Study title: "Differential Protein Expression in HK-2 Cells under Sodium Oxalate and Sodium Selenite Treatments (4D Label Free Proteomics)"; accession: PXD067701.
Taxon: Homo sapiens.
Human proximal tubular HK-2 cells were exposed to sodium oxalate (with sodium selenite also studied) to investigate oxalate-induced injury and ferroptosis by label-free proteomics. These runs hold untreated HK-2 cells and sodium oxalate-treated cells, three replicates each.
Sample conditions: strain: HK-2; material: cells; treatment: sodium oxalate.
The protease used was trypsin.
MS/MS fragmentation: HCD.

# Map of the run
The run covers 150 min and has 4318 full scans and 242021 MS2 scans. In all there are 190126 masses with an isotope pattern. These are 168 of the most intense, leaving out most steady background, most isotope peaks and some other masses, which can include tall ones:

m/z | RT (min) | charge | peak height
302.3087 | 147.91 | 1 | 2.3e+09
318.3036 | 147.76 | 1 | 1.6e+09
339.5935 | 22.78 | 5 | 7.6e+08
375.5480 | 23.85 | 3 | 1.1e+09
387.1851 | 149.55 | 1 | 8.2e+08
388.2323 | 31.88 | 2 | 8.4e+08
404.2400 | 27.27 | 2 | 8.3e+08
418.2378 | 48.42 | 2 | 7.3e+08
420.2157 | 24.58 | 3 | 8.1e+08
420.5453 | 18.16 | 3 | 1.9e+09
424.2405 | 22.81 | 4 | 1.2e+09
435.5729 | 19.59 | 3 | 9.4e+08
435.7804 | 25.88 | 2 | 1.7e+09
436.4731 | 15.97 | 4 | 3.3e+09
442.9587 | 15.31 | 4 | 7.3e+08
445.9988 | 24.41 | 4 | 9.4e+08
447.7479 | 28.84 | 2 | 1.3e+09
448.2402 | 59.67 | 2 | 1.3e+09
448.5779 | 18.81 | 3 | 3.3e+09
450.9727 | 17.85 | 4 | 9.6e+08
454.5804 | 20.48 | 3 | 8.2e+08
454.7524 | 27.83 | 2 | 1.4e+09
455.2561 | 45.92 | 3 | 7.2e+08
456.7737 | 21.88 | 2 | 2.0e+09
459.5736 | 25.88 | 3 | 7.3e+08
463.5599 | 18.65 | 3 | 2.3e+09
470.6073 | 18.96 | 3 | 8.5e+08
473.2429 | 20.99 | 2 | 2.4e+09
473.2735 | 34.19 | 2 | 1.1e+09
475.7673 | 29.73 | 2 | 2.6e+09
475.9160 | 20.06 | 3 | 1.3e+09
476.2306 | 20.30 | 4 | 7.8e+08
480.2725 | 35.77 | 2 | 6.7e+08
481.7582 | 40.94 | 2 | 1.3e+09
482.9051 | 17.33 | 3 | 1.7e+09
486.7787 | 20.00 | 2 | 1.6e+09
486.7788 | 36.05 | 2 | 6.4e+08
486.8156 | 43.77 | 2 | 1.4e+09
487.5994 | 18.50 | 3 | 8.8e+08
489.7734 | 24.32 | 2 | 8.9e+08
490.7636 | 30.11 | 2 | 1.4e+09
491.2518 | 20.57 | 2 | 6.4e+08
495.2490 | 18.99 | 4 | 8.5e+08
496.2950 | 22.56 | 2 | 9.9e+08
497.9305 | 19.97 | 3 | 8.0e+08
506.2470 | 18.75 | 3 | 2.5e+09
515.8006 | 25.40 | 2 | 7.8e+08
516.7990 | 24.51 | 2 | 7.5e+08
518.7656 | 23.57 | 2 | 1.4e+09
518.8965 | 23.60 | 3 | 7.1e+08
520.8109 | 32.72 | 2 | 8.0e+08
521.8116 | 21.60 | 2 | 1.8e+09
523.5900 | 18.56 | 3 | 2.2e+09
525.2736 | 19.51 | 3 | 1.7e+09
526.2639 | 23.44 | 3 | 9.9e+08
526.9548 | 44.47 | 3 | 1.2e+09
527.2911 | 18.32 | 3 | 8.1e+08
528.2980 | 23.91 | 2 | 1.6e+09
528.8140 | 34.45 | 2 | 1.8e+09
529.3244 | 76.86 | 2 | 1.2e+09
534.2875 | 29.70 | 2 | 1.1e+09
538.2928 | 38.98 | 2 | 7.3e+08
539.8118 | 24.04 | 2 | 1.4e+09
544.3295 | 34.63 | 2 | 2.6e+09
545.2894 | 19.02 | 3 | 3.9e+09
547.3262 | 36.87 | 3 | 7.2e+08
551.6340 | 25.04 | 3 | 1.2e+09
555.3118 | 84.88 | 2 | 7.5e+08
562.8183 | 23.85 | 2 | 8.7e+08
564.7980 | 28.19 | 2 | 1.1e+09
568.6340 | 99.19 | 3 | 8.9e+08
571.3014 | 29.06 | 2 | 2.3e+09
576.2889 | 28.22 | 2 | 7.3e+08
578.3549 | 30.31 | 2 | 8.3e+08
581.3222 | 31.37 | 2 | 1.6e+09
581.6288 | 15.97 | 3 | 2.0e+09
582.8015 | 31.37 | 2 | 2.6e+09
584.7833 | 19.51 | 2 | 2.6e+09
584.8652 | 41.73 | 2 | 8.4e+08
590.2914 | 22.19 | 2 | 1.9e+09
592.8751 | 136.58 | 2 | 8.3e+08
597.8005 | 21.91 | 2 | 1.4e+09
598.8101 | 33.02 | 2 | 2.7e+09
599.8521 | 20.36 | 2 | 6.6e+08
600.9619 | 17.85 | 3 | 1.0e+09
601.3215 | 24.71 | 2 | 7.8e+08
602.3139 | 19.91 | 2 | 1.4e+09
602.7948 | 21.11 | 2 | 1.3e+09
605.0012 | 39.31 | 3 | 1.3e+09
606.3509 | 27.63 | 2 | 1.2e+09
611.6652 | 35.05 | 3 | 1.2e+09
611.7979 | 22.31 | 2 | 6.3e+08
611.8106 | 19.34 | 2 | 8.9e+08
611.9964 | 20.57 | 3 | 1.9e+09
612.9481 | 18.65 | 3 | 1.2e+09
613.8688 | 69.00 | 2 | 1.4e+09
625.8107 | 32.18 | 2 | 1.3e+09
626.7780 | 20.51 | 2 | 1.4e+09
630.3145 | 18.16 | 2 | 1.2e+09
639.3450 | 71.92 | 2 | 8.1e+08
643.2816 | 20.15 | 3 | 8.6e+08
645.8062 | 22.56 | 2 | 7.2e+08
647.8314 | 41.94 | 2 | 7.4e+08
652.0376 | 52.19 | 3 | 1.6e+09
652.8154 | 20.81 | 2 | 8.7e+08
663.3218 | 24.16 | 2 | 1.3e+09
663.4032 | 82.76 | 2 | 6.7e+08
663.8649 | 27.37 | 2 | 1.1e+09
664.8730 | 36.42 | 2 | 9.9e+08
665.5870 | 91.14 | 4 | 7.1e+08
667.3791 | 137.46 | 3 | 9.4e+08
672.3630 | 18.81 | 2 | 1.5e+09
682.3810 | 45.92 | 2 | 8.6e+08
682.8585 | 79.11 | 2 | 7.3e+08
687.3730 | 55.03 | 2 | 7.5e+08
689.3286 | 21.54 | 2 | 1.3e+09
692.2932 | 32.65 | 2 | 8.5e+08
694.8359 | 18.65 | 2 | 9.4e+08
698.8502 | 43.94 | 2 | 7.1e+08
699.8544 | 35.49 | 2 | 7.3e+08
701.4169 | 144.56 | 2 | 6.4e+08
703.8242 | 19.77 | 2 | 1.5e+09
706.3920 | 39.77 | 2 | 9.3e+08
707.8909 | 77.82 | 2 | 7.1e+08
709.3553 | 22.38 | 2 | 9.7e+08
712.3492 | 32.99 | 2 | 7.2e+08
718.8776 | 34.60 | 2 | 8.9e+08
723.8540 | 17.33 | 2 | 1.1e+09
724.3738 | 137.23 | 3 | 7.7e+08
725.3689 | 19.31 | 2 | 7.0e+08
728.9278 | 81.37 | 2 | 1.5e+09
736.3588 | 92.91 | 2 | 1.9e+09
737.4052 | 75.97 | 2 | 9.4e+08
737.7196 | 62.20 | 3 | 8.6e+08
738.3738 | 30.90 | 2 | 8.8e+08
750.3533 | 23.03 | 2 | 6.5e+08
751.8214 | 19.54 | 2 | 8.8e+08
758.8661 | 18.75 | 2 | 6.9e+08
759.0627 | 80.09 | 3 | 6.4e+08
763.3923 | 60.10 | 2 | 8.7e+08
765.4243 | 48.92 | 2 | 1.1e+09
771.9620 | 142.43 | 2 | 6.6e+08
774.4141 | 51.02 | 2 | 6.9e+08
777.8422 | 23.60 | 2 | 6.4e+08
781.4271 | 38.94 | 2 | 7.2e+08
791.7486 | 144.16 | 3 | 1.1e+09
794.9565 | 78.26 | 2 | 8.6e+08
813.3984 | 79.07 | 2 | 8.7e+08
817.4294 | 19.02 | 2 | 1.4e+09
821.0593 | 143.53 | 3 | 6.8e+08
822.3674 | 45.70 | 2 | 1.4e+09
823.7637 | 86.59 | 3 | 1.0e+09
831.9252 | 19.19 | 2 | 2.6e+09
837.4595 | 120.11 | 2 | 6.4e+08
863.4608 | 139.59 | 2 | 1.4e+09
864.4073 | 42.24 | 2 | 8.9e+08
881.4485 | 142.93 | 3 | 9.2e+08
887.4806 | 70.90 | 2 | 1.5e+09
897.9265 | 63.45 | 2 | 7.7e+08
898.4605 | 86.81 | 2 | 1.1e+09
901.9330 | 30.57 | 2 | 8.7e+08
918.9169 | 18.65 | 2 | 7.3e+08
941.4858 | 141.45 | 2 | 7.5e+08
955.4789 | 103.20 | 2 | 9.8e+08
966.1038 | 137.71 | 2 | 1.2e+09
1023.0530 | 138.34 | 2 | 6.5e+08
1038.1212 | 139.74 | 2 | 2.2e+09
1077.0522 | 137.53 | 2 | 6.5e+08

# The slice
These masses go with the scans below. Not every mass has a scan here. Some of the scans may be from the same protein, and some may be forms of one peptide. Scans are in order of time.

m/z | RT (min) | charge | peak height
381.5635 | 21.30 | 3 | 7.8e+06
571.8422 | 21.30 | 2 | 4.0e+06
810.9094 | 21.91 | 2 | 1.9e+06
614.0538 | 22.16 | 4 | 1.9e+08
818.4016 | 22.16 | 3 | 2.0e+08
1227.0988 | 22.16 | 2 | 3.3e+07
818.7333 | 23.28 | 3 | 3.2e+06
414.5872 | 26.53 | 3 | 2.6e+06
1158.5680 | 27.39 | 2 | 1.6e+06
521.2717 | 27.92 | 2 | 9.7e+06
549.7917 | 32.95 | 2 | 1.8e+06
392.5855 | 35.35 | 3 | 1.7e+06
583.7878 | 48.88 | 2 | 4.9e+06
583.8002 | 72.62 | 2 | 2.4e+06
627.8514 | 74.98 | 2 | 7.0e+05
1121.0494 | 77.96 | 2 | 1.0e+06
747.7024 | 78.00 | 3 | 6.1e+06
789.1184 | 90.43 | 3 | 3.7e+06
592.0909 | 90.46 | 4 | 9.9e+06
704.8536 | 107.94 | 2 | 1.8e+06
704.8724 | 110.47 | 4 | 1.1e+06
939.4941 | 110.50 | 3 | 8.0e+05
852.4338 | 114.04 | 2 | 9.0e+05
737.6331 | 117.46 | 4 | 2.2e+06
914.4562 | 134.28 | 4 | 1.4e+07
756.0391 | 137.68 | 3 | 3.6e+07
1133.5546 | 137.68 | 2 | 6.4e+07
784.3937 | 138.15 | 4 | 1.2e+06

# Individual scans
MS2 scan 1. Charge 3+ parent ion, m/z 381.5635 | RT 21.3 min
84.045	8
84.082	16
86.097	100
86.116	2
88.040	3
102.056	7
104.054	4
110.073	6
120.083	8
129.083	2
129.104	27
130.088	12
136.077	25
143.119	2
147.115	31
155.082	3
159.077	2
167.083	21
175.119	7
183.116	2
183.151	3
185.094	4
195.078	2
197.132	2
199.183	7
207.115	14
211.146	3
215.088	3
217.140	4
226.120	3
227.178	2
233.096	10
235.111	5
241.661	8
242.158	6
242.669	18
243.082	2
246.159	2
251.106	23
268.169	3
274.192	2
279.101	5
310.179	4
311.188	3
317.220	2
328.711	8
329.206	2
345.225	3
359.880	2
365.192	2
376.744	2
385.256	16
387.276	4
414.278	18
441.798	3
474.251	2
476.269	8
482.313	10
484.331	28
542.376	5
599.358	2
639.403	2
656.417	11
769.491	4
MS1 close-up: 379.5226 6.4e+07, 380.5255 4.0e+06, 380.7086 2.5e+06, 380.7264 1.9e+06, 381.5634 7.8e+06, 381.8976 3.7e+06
Ion assignments:
84.045 imm. E-H2O
84.082 imm. K-NH3
86.097 imm. L/I
102.056 a1
104.054 imm. M
129.104 y1-H2O
130.088 y1-NH3
147.115 y1
155.082 internal PG
199.183 internal IL-CO
227.178 internal IL
233.096 a2
243.082 b2-H2O
268.169 internal PGL
317.220 y3
328.711 y6^2
376.744 y7-NH3^2
385.256 y7^2
414.278 y4
441.798 y8^2
542.376 y5
656.417 y6
769.491 y7
Peptide: EMILNKPGLK
Reliability: 0.99
From: Aldo-keto reductase family 1 member B1 (AKR1B1, P15121) (or a close relative)

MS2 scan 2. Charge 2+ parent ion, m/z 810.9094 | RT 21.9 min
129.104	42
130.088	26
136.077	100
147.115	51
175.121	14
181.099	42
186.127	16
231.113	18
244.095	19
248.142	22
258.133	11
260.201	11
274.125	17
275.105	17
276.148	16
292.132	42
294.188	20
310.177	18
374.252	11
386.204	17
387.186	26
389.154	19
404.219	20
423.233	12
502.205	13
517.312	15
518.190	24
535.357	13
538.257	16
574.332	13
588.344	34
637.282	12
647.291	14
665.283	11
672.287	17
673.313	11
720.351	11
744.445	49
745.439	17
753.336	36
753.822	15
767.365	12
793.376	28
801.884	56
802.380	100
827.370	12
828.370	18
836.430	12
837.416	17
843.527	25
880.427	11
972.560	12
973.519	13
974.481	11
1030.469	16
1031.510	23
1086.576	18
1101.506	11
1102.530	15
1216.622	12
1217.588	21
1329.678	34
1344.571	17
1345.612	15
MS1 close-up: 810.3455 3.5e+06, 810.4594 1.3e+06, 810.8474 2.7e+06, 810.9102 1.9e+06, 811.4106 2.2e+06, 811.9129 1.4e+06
Ion assignments:
129.104 y1-H2O
130.088 y1-NH3
136.077 imm. Y
147.115 y1
244.095 internal NE
274.125 b2-H2O
275.105 b2-NH3
292.132 b2
386.204 y3-H2O
387.186 y3-NH3
389.154 b3-NH3
404.219 y3
517.312 y4
518.190 b4-NH3
588.344 y5
744.445 y7
801.884 precursor-H2O^2
802.380 precursor-NH3^2
972.560 y9
1086.576 y10
1217.588 b11
1329.678 y12
Peptide: YQNENEVGVAIQEK
Reliability: 0.90
From: Aldo-keto reductase family 1 member B1 (AKR1B1, P15121)

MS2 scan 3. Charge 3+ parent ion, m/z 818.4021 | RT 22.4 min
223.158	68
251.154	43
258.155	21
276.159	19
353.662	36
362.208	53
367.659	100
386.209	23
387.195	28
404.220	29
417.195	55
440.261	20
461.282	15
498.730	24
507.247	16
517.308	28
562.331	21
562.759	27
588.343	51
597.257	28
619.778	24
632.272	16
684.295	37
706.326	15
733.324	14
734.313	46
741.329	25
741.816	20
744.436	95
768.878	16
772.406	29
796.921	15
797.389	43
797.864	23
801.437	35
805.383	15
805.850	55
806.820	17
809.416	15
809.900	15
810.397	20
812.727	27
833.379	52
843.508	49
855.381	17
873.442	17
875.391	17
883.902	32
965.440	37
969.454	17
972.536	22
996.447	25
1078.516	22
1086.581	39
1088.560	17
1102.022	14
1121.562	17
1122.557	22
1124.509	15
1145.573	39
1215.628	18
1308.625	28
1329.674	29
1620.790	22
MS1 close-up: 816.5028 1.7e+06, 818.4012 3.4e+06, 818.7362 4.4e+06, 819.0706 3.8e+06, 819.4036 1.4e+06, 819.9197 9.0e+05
Relative to scan 2, the neutral mass is about 832.38 Da heavier. Recurring here: that scan's y3, y4, y5, y7, y10 and y12. Shifted by that mass: scan 2's b2 to 1124.509 (b9 here).
Ion assignments:
223.158 a2
251.154 b2
276.159 y2
367.659 b6^2
386.209 y3-H2O
387.195 y3-NH3
404.220 y3
417.195 b7^2
498.730 b8^2
517.308 y4
562.759 b9^2
588.343 y5
597.257 b5
619.778 b10^2
684.295 b11^2
734.313 b6
741.329 b12^2
744.436 y7
805.383 a7
805.850 b13^2
812.727 precursor-NH3^3
833.379 b7
843.508 y8
855.381 b14^2
875.391 b15-NH3^2
883.902 b15^2
972.536 y9
996.447 b8
1086.581 y10
1102.022 y19^2
1124.509 b9
1215.628 y11
1329.674 y12
1620.790 y14
Peptide: HIDC(cam)AHVYQNENEVGVAIQEK
Reliability: 0.99
From: Aldo-keto reductase family 1 member B1 (AKR1B1, P15121)

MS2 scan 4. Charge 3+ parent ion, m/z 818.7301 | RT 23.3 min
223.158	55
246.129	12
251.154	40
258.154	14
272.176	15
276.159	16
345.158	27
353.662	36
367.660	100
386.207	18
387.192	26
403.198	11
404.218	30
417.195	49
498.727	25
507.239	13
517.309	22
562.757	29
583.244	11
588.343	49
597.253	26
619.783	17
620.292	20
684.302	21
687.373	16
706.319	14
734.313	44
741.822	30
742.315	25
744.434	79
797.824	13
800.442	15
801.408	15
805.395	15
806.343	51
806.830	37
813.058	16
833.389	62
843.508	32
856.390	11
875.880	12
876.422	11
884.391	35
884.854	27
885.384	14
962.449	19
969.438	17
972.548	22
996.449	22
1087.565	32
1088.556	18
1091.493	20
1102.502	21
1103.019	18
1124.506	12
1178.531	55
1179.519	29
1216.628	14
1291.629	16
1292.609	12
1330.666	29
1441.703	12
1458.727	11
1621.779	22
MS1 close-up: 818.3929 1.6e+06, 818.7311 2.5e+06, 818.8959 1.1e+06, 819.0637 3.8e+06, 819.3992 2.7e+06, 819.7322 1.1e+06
Relative to scan 3, this peptide measures about 0.98 Da heavier. Recurring here: that scan's b11^2, y2, y3, y4, y5, y7, y8 and y9. Shifted by that mass, divided by the ion's charge: scan 3's b12^2 to 741.822, b13^2 to 806.343, b15^2 to 884.391, y10 to 1087.565, y11 to 1216.628.
Ion assignments:
223.158 a2
251.154 b2
276.159 y2
367.660 b6^2
386.207 y3-H2O
387.192 y3-NH3
404.218 y3
417.195 b7^2
498.727 b8^2
517.309 y4
562.757 b9^2
588.343 y5
597.253 b5
619.783 b10^2
684.302 b11^2
706.319 a6
734.313 b6
741.822 b12^2
744.434 y7
797.824 b13-NH3^2
806.343 b13^2
813.058 precursor-NH3^3
833.389 b7
843.508 y8
875.880 b15-NH3^2
884.391 b15^2
969.438 b17^2
972.548 y9
996.449 b8
1087.565 y10
1102.502 y19^2
1124.506 b9
1216.628 y11
1330.666 y12
1441.703 y13-NH3
1458.727 y13
1621.779 y14
Peptide: HIDC(cam)AHVYQNEN(deam)EVGVAIQEK
Reliability: 0.99
From: Aldo-keto reductase family 1 member B1 (AKR1B1, P15121)

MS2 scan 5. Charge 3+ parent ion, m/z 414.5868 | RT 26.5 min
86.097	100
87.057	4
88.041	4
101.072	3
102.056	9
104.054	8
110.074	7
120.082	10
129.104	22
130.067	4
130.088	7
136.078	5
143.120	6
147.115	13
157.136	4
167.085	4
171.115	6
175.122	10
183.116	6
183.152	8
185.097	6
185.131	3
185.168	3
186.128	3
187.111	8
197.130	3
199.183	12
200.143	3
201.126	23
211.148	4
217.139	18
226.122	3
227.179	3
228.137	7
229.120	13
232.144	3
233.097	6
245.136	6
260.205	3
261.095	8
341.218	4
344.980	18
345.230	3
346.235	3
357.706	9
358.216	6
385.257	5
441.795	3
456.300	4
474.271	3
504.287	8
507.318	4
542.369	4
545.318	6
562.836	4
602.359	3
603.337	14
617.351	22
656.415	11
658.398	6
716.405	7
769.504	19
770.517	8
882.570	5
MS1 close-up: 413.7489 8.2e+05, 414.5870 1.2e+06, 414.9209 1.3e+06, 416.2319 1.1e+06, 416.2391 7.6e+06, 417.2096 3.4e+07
Compared with scan 1, this peptide measures about 99.07 Da heavier. Shared peaks include scan 1's y1, y5, y6, y7, y7^2 and y8^2.
Ion assignments:
86.097 imm. L/I
87.057 imm. N
102.056 imm. E
104.054 imm. M
129.104 y1-H2O
130.088 y1-NH3
147.115 y1
201.126 a2
229.120 b2
358.216 internal MIL
385.257 y7^2
441.795 y8^2
507.318 y9^2
542.369 y5
562.836 y10-H2O^2
656.415 y6
769.504 y7
882.570 y8
Peptide: VEMILNKPGLK
Reliability: 0.99
From: Aldo-keto reductase family 1 member B1 (AKR1B1, P15121)

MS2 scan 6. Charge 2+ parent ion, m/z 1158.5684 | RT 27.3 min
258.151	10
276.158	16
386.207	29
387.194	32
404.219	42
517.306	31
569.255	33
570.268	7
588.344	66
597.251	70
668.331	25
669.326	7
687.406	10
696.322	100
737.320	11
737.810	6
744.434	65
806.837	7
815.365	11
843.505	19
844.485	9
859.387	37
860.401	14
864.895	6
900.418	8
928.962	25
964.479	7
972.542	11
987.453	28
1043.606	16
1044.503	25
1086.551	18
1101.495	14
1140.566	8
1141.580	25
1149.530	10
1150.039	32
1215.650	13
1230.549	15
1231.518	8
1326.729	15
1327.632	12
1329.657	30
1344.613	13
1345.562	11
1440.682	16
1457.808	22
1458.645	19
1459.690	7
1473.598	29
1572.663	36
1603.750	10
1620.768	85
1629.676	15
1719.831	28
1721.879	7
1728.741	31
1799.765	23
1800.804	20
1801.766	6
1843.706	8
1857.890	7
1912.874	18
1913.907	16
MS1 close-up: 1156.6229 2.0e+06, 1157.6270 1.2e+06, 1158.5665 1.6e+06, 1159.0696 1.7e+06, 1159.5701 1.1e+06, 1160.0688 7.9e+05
Relative to scan 3, this peptide measures about 137.06 Da lighter. Shared peaks include scan 3's y4, y5, y7, y8, y9, y11, y12 and y14. Moved by the same mass, divided by the ion's charge: that scan's b6 to 597.251 (b5 here), b7 to 696.322 (b6 here), b8 to 859.387 (b7 here), b9 to 987.453 (b8 here), b13^2 to 737.320 (b12^2 here).
Ion assignments:
258.151 y2-H2O
276.158 y2
386.207 y3-H2O
387.194 y3-NH3
404.219 y3
517.306 y4
569.255 a5
588.344 y5
597.251 b5
687.406 y6
696.322 b6
737.320 b12^2
744.434 y7
806.837 b14-NH3^2
815.365 b14^2
843.505 y8
859.387 b7
864.895 b15^2
900.418 b16^2
928.962 y16^2
964.479 y17^2
972.542 y9
987.453 b8
1044.503 y18^2
1101.495 b9
1149.530 precursor-H2O^2
1150.039 precursor-NH3^2
1215.650 y11
1230.549 b10
1329.657 y12
1440.682 y13-NH3
1473.598 b12
1572.663 b13
1603.750 y14-NH3
1620.768 y14
1629.676 b14
1719.831 y15
1728.741 b15
1912.874 b17
Peptide: IDC(cam)AHVYQNENEVGVAIQEK
Reliability: 0.99
From: Aldo-keto reductase family 1 member B1 (AKR1B1, P15121)

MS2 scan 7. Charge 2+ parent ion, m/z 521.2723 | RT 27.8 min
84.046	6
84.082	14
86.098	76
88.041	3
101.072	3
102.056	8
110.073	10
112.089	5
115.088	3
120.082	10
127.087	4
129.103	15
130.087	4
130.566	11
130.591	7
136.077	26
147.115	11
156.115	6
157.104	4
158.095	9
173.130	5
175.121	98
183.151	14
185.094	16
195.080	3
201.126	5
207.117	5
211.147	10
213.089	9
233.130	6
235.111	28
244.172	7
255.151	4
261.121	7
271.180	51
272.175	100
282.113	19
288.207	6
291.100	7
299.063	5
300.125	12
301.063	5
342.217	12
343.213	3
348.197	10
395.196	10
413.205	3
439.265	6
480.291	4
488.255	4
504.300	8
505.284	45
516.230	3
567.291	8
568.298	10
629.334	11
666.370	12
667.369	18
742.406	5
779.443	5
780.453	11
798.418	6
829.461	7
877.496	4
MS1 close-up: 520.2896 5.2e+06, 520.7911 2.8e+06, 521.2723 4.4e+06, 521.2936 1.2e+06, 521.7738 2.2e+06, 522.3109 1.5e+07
Ion assignments:
84.046 imm. E-H2O
86.098 imm. L/I
88.041 a1
102.056 imm. E
112.089 imm. R-NH3
158.095 y1-NH3
173.130 internal SL-CO
175.121 y1
185.094 a2
195.080 b2-H2O
201.126 internal SL
213.089 b2
255.151 y2-NH3
272.175 y2
282.113 b3-H2O
300.125 b3
395.196 b4-H2O
413.205 b4
629.334 y5
829.461 y7
Peptide: DPSLLEDPR
Reliability: 0.98
From: Aldo-keto reductase family 1 member B1 (AKR1B1, P15121)

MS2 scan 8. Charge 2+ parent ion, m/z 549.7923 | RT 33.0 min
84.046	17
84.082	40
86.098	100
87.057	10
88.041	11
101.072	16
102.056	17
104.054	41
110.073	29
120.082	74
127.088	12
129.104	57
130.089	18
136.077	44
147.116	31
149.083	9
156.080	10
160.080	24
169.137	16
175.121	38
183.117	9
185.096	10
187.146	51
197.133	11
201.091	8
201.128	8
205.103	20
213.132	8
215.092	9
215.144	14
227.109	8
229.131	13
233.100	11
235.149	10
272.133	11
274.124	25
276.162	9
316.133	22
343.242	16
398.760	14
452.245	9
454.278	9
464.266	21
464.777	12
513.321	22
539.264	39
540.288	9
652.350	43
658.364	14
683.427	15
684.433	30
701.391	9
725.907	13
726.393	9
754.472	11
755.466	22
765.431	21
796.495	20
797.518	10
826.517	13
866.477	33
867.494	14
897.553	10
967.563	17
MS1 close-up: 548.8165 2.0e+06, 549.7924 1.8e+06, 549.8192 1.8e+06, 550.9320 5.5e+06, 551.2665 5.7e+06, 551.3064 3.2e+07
Ion assignments:
86.098 imm. L/I
87.057 imm. N
104.054 imm. M
136.077 imm. Y
175.121 y1
205.103 a2
215.092 b2-H2O
233.100 b2
272.133 y2-NH3
316.133 b3-H2O
539.264 y4
652.350 y5
765.431 y6
866.477 y7
Peptide: MTTLLSYNR
Reliability: 0.99
From: Aldo-keto reductase family 1 member B1 (AKR1B1, P15121)

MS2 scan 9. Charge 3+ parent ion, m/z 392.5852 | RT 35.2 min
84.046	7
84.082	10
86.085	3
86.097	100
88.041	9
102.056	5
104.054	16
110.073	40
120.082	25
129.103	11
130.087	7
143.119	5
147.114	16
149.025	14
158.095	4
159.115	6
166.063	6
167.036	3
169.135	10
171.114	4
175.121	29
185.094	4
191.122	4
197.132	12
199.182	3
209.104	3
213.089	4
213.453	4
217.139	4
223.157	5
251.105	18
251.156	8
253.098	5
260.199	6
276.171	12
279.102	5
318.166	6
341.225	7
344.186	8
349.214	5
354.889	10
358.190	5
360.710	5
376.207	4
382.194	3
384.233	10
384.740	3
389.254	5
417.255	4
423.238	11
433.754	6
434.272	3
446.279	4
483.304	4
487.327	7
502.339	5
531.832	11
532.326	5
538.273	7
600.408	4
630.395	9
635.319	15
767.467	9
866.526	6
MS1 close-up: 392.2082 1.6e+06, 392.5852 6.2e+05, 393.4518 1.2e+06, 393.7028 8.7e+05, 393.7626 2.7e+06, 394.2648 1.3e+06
Ion assignments:
84.046 imm. Q-NH3
86.097 imm. L/I
110.073 imm. H
158.095 y1-NH3
169.135 internal PV-CO
175.121 y1
197.132 internal PV
276.171 y2
354.889 y9^3
384.233 y6^2
389.254 y3
483.304 y8^2
502.339 y4
531.832 y9^2
630.395 y5
767.467 y6
866.526 y7
Peptide: IPVVHQLLTR
Reliability: 0.99
From: Glycylpeptide N-tetradecanoyltransferase 1 (NMT1, P30419)

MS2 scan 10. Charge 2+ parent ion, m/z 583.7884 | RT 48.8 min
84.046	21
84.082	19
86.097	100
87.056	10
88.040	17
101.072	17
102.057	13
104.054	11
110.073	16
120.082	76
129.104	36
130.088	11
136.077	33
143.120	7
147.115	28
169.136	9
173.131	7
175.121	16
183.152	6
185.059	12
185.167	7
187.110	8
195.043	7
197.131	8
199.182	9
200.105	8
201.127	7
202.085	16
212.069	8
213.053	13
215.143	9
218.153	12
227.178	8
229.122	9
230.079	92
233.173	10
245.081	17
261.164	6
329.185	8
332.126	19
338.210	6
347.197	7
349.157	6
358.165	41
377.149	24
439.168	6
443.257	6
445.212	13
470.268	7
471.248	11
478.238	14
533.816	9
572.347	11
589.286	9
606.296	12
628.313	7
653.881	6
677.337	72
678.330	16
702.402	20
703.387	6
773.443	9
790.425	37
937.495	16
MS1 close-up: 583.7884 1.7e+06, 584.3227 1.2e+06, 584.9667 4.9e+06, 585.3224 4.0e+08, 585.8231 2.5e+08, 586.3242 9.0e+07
Ion assignments:
84.046 imm. E-H2O
84.082 imm. K-NH3
86.097 imm. L/I
87.056 imm. N
88.040 a1
101.072 imm. Q
102.057 imm. E
104.054 imm. M
120.082 imm. F
129.104 y1-H2O
130.088 y1-NH3
147.115 y1
200.105 internal AQ
201.127 y2-NH3
202.085 a2
212.069 b2-H2O
213.053 b2-NH3
218.153 y2
230.079 b2
261.164 internal FL
329.185 y3-H2O
347.197 y3
349.157 a3
377.149 b3
478.238 y4
606.296 y5
677.337 y6
790.425 y7
937.495 y8
Peptide: DNFLAQMEAK
Reliability: 0.99
From: DnaJ homolog subfamily C member 9 (DNAJC9, Q8WXX5)

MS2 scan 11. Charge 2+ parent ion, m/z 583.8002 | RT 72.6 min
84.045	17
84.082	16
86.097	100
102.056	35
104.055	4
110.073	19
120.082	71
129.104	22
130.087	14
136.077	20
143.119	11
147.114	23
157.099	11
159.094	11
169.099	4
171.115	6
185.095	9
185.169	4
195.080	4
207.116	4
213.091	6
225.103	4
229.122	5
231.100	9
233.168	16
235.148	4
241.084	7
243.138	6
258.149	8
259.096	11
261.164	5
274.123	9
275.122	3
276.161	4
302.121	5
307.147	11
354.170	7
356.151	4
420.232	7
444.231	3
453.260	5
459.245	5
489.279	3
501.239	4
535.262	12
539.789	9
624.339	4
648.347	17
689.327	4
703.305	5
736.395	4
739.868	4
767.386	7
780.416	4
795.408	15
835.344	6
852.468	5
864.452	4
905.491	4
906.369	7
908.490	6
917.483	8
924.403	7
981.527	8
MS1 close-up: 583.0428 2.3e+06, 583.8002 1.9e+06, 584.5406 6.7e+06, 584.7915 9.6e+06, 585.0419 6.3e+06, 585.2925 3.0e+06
Ion assignments:
84.045 imm. E-H2O
84.082 imm. K-NH3
86.097 imm. L/I
102.056 a1
120.082 imm. F
129.104 y1-H2O
130.087 y1-NH3
147.114 y1
229.122 internal LD
231.100 a2
233.168 internal LF-CO
241.084 b2-H2O
243.138 internal EL
259.096 b2
261.164 internal LF
274.123 internal LC(cam)
307.147 y2
354.170 b3-H2O
420.232 y3
489.279 internal LFLD
501.239 b4-H2O
535.262 y4
648.347 y5
795.408 y6
Peptide: EELFLDLC(cam)K
Reliability: 0.99
From: Ras-related protein Rab-21 (RAB21, Q9UL25)

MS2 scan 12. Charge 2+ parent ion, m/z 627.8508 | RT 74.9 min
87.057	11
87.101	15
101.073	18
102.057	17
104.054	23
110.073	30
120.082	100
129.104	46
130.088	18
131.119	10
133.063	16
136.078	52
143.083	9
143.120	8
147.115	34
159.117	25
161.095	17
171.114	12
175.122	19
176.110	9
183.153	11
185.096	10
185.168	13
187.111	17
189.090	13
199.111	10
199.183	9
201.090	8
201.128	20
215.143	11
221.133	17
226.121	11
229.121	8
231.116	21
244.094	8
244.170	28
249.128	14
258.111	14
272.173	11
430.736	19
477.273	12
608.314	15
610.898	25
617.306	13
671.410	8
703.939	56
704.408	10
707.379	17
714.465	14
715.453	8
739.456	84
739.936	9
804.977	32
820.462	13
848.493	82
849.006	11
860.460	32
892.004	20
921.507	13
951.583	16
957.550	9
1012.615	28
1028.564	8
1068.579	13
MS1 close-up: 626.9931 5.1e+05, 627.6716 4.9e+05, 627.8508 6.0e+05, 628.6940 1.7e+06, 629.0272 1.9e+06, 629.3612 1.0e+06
Ion assignments:
101.073 imm. Q
104.054 imm. M
120.082 imm. F
129.104 y1-H2O
130.088 y1-NH3
147.115 y1
187.111 b2
477.273 y4
608.314 y5
707.379 y6
820.462 y7
921.507 y8
1068.579 y9
Peptide: SVFTLVMTQTK
Reliability: 0.98
From: Kinesin-like protein KIF14 (KIF14, Q15058)

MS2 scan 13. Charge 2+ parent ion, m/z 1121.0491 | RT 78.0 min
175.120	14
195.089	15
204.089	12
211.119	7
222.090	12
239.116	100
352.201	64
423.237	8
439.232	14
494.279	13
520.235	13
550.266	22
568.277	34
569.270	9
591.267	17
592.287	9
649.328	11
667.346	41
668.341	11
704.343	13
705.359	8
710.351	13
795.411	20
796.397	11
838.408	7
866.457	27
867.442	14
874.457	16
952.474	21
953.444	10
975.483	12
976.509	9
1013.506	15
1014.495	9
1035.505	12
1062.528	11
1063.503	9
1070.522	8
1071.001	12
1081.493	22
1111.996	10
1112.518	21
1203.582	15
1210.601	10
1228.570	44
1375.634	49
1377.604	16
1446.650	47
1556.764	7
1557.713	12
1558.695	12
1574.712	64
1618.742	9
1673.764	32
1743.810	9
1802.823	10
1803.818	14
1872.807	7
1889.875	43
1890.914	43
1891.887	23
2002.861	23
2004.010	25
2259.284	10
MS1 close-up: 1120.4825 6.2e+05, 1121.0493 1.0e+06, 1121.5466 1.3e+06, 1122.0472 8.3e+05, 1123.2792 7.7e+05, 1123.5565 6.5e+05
Ion assignments:
175.120 y1
211.119 a2
239.116 b2
352.201 b3
423.237 y3
439.232 b4
494.279 y4
550.266 b5-H2O
568.277 b5
649.328 b6-H2O
667.346 b6
710.351 y6
795.411 b7
838.408 y7
1013.506 b9
1070.522 y18^2
1081.493 y9
1112.518 precursor-NH3^2
1228.570 y10
1375.634 y11
1446.650 y12
1557.713 y13-NH3
1574.712 y13
1618.742 b14
1673.764 y14
1802.823 y15
1803.818 y15 13C
1872.807 y16-NH3
1889.875 y16
Peptide: THLSEVQAFFENQSEATFR
Reliability: 0.99
From: Leucyl-cystinyl aminopeptidase (LNPEP, Q9UIQ6)

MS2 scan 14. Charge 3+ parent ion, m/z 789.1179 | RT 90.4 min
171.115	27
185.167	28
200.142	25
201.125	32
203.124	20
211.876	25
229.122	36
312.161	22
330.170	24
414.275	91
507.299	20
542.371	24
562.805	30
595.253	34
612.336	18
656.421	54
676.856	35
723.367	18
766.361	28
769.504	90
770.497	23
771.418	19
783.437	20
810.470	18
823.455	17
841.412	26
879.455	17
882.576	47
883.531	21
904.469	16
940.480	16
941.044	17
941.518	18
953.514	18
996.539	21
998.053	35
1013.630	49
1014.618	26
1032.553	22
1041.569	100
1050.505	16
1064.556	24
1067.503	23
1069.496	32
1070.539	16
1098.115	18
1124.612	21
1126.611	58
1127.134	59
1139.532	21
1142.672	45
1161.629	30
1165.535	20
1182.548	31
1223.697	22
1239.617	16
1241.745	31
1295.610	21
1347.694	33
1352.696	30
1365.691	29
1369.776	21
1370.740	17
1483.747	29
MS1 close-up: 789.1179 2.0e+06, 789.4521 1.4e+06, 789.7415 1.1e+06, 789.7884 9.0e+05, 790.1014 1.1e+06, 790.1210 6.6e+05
Compared with scan 5, the neutral mass is about 1123.59 Da heavier. The peaks in common include scan 5's y5, y6, y7 and y8. Shifted by that mass: scan 5's b2 to 1352.696 (b12 here).
Ion assignments:
171.115 b2
201.125 internal IS
229.122 internal VE
414.275 y4
542.371 y5
562.805 b10^2
612.336 b11^2
656.421 y6
676.856 b12^2
769.504 y7
783.437 precursor-NH3^3
810.470 y14^2
882.576 y8
941.044 y16^2
996.539 b9
998.053 y17^2
1013.630 y9
1032.553 y18-H2O^2
1041.569 y18^2
1098.115 y19^2
1124.612 b10
1126.611 y20^2
1142.672 y10
1241.745 y11
1352.696 b12
1369.776 y12
1483.747 b13
Peptide: IGISNFNHLQVEMILNKPGLK
Reliability: 0.99
From: Aldo-keto reductase family 1 member B1 (AKR1B1, P15121)

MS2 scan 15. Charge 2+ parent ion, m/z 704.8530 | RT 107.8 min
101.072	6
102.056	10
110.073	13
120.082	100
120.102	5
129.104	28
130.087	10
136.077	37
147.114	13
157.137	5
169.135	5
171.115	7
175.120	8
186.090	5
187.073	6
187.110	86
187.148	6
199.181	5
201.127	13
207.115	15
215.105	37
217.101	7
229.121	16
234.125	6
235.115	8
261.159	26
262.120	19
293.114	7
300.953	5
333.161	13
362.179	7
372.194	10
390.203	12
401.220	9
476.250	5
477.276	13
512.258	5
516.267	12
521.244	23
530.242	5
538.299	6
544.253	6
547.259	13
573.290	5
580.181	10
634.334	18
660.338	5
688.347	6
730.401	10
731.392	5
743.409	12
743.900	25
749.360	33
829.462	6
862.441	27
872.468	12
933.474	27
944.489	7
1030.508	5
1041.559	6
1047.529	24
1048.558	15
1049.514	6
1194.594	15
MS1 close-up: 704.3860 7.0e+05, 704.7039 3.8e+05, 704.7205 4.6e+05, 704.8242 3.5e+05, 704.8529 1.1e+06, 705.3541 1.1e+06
Ion assignments:
102.056 imm. E
120.082 imm. F
129.104 y1-H2O
130.087 y1-NH3
147.114 y1
186.090 internal NA
187.110 a2
201.127 internal LD-CO
215.105 b2
229.121 internal LD
234.125 internal FN-CO
261.159 y2
262.120 internal FN
333.161 internal FNA
362.179 b3
372.194 y3-H2O
390.203 y3
521.244 y4
547.259 b5
634.334 y5
660.338 b6
749.360 y6
862.441 y7
933.474 y8
1030.508 y9-NH3
1047.529 y9
1194.594 y10
Peptide: DVFNALDLMENK
Reliability: 0.99
From: Glycylpeptide N-tetradecanoyltransferase 1 (NMT1, P30419) (or a close relative)

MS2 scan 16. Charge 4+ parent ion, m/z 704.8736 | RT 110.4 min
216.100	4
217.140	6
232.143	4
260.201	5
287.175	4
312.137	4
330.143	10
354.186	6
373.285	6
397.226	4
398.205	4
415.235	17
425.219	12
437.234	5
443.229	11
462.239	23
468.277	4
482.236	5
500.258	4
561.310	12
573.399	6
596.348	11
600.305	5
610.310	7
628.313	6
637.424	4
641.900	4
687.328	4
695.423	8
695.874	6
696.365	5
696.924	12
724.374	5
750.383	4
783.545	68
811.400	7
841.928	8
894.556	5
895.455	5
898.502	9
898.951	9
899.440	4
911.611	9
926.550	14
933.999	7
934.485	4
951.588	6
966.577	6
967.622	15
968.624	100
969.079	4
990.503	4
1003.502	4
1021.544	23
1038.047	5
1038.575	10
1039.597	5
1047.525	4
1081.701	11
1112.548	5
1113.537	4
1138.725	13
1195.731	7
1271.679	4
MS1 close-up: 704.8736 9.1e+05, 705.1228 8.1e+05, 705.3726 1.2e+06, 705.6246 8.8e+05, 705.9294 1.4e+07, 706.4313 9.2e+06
Ion assignments:
232.143 y2
462.239 y4
468.277 b4
561.310 y5
596.348 b5
724.374 y6
811.400 y7
841.928 b14^2
895.455 b8
1003.502 y9-H2O
1021.544 y9
1038.047 b18-H2O^2
1271.679 y11
Peptide: KPEIQPSDTSYLWHIPLSYVTEGR
Reliability: 0.90
From: Leucyl-cystinyl aminopeptidase (LNPEP, Q9UIQ6)

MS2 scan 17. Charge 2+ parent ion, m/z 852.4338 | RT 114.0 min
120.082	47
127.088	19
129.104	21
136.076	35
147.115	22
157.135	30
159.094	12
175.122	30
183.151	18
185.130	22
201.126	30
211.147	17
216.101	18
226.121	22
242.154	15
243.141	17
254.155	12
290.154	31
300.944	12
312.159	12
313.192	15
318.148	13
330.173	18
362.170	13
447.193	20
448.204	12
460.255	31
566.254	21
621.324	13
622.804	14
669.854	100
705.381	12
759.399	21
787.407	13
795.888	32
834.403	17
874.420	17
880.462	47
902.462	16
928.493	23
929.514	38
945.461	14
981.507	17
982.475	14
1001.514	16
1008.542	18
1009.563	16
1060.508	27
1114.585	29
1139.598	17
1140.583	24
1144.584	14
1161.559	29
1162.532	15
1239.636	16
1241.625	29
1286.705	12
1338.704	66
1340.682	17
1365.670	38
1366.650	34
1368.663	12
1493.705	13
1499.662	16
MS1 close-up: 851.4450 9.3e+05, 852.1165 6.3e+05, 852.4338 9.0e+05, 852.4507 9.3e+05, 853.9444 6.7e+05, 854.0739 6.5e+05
Ion assignments:
120.082 imm. F
159.094 imm. W
175.122 y1
183.151 a2
211.147 b2
460.255 y4
759.399 y7
795.888 y14^2
874.420 y8
945.461 b8
1060.508 y9
1161.559 y10
1340.682 b12-NH3
1365.670 y12
1493.705 y13
Peptide: LPQGFTWDALDLGDR
Reliability: 0.99
From: Glycylpeptide N-tetradecanoyltransferase 1 (NMT1, P30419)

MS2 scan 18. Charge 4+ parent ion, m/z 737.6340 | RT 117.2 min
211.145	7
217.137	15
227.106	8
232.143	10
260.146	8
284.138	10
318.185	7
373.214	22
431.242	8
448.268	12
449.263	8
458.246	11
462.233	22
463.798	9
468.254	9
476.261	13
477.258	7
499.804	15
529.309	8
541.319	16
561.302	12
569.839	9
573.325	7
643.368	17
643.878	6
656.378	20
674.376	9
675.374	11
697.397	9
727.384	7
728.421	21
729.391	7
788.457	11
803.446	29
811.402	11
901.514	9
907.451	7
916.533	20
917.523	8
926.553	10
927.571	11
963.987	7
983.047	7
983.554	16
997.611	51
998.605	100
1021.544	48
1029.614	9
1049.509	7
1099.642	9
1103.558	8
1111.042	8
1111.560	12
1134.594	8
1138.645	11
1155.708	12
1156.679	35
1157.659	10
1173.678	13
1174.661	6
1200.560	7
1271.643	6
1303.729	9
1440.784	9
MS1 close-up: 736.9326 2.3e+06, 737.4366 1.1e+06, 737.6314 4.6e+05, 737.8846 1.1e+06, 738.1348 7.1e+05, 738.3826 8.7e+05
Against scan 16, this peptide measures about 131.04 Da heavier. Recurring here: scan 16's y2, y4, y5, y7 and y9. Moved by the same mass: scan 16's b5 to 727.384 (b6 here).
Ion assignments:
232.143 y2
260.146 b2
462.233 y4
561.302 y5
727.384 b6
729.391 y12^2
811.402 y7
907.451 y8-NH3
963.987 b16^2
1021.544 y9
1103.558 b19-H2O^2
1111.042 y19^2
1134.594 y10
Peptide: MKPEIQPSDTSYLWHIPLSYVTEGR
Reliability: 0.90
From: Leucyl-cystinyl aminopeptidase (LNPEP, Q9UIQ6)

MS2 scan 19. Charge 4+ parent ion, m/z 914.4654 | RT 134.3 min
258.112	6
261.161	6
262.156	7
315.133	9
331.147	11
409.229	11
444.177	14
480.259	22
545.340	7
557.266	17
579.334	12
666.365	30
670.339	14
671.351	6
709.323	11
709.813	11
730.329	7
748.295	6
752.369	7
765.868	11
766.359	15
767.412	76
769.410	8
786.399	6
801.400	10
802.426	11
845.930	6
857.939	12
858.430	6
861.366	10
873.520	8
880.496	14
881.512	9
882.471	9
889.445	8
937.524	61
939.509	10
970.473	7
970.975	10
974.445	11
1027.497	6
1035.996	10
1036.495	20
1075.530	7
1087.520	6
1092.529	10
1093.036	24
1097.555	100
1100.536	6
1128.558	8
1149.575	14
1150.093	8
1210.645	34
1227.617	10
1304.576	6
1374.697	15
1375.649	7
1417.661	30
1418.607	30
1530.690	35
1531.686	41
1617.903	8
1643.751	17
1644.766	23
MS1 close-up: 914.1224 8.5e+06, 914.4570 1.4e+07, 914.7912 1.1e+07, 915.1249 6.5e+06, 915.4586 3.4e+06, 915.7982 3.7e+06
Ion assignments: no assignments
Peptide: unknown

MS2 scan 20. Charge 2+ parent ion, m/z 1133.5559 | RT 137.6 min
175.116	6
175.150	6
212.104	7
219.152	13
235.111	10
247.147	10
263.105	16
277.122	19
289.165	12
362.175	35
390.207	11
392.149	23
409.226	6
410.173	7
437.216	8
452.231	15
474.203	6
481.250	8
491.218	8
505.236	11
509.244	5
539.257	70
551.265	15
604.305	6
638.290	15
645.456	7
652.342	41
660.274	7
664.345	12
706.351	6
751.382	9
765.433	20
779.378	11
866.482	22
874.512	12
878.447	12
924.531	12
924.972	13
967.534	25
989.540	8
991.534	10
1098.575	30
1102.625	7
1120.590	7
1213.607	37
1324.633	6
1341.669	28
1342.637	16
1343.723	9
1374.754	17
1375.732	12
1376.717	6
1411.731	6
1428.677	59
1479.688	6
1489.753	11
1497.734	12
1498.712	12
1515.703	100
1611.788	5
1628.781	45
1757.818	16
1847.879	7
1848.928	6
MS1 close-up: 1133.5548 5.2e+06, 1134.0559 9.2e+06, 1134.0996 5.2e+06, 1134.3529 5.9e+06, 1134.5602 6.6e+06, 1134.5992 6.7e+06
Against scan 8, the neutral mass is about 1167.53 Da heavier. The peaks in common include scan 8's y1, y4, y5, y6 and y7.
Ion assignments:
175.116 y1
219.152 a2
235.111 internal FD-CO
247.147 b2
263.105 internal FD
277.122 internal FE
289.165 y2
362.175 b3
390.207 internal FEL
392.149 internal DFE
410.173 internal FDF
452.231 y3
481.250 a4
505.236 internal DFEL
509.244 b4
539.257 y4
638.290 b5
652.342 y5
706.351 y12-NH3^2
751.382 b6
765.433 y6
866.482 y7
967.534 y8
1098.575 y9
1213.607 y10
1324.633 y11-NH3
1341.669 y11
1428.677 y12
1497.734 y13-H2O
1498.712 y13-NH3
1515.703 y13
1611.788 y14-NH3
1628.781 y14
1757.818 y15
Peptide: VFDFELSSQDMTTLLSYNR
Reliability: 0.99
From: Aldo-keto reductase family 1 member B1 (AKR1B1, P15121)

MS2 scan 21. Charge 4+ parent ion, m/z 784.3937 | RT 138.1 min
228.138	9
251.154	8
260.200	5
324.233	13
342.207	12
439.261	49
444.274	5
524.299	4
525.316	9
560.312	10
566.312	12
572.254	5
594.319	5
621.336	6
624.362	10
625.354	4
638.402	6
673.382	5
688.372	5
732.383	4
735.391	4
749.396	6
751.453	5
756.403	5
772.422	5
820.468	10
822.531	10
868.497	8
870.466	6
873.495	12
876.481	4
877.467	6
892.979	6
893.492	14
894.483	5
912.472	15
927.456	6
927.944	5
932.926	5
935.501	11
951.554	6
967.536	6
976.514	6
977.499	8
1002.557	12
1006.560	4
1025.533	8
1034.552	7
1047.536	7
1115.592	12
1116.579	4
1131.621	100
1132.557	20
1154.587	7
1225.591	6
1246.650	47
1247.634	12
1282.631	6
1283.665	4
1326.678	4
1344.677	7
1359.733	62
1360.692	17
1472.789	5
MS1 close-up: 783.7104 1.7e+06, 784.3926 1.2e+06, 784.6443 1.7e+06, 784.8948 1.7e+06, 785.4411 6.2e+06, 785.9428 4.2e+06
Ion assignments:
260.200 y2
525.316 y4
560.312 y9-H2O^2
638.402 y5
822.531 y7
927.456 y15^2
932.926 b16-H2O^2
951.554 y8
Peptide: VNINMNGYYIVHYADDDWEALIHQLK
Reliability: 0.60
Other contenders: something unlisted (confidence 0.40)
From: Leucyl-cystinyl aminopeptidase (LNPEP, Q9UIQ6), if the peptide is right

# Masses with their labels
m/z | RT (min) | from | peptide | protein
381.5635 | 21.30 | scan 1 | EMILNKPGLK | AKR1B1 (or a close relative)
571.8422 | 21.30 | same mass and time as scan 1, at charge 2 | EMILNKPGLK | AKR1B1 (or a close relative)
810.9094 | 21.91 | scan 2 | YQNENEVGVAIQEK | AKR1B1
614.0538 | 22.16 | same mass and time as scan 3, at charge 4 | HIDC(cam)AHVYQNENEVGVAIQEK | AKR1B1
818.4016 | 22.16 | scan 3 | HIDC(cam)AHVYQNENEVGVAIQEK | AKR1B1
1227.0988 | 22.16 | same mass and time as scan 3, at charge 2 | HIDC(cam)AHVYQNENEVGVAIQEK | AKR1B1
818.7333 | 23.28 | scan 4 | HIDC(cam)AHVYQNEN(deam)EVGVAIQEK | AKR1B1
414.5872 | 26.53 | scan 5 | VEMILNKPGLK | AKR1B1
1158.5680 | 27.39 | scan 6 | IDC(cam)AHVYQNENEVGVAIQEK | AKR1B1
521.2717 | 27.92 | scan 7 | DPSLLEDPR | AKR1B1
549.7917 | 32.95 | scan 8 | MTTLLSYNR | AKR1B1
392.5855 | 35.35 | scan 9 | IPVVHQLLTR | NMT1
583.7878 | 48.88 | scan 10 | DNFLAQMEAK | DNAJC9
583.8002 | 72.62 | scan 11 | EELFLDLC(cam)K | RAB21
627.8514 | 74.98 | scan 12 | SVFTLVMTQTK | KIF14
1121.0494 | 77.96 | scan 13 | THLSEVQAFFENQSEATFR | LNPEP
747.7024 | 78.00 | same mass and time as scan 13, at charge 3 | THLSEVQAFFENQSEATFR | LNPEP
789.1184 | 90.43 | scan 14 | IGISNFNHLQVEMILNKPGLK | AKR1B1
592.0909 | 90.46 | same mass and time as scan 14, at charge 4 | IGISNFNHLQVEMILNKPGLK | AKR1B1
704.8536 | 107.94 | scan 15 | DVFNALDLMENK | NMT1 (or a close relative)
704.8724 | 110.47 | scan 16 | KPEIQPSDTSYLWHIPLSYVTEGR | LNPEP
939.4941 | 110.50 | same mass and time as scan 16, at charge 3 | KPEIQPSDTSYLWHIPLSYVTEGR | LNPEP
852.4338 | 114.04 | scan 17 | LPQGFTWDALDLGDR | NMT1
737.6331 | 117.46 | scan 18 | MKPEIQPSDTSYLWHIPLSYVTEGR | LNPEP
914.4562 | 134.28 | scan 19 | unlabelled | -
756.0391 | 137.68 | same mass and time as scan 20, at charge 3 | VFDFELSSQDMTTLLSYNR | AKR1B1
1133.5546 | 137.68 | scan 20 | VFDFELSSQDMTTLLSYNR | AKR1B1
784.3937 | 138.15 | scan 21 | VNINMNGYYIVHYADDDWEALIHQLK (uncertain) | LNPEP, if the peptide is right

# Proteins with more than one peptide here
- Scans 1, 2, 3, 4, 5, 6, 7, 8, 14 and 20: 9 peptides of Aldo-keto reductase family 1 member B1 (AKR1B1, P15121). These scans cover residues 42-62, 157-177, 225-233 and 276-294 of its 316 residues. 1 of the peptides could also come from a close relative.
- Scans 9, 15 and 17: 3 peptides of Glycylpeptide N-tetradecanoyltransferase 1 (NMT1, P30419). These scans cover residues 152-166, 346-355 and 448-459 of its 496 residues. 1 of the peptides could also come from a close relative.
- Scans 13, 16 and 18: 3 peptides of Leucyl-cystinyl aminopeptidase (LNPEP, Q9UIQ6). These scans cover residues 639-663 and 978-996 of its 1025 residues. Scan 21 may belong here too.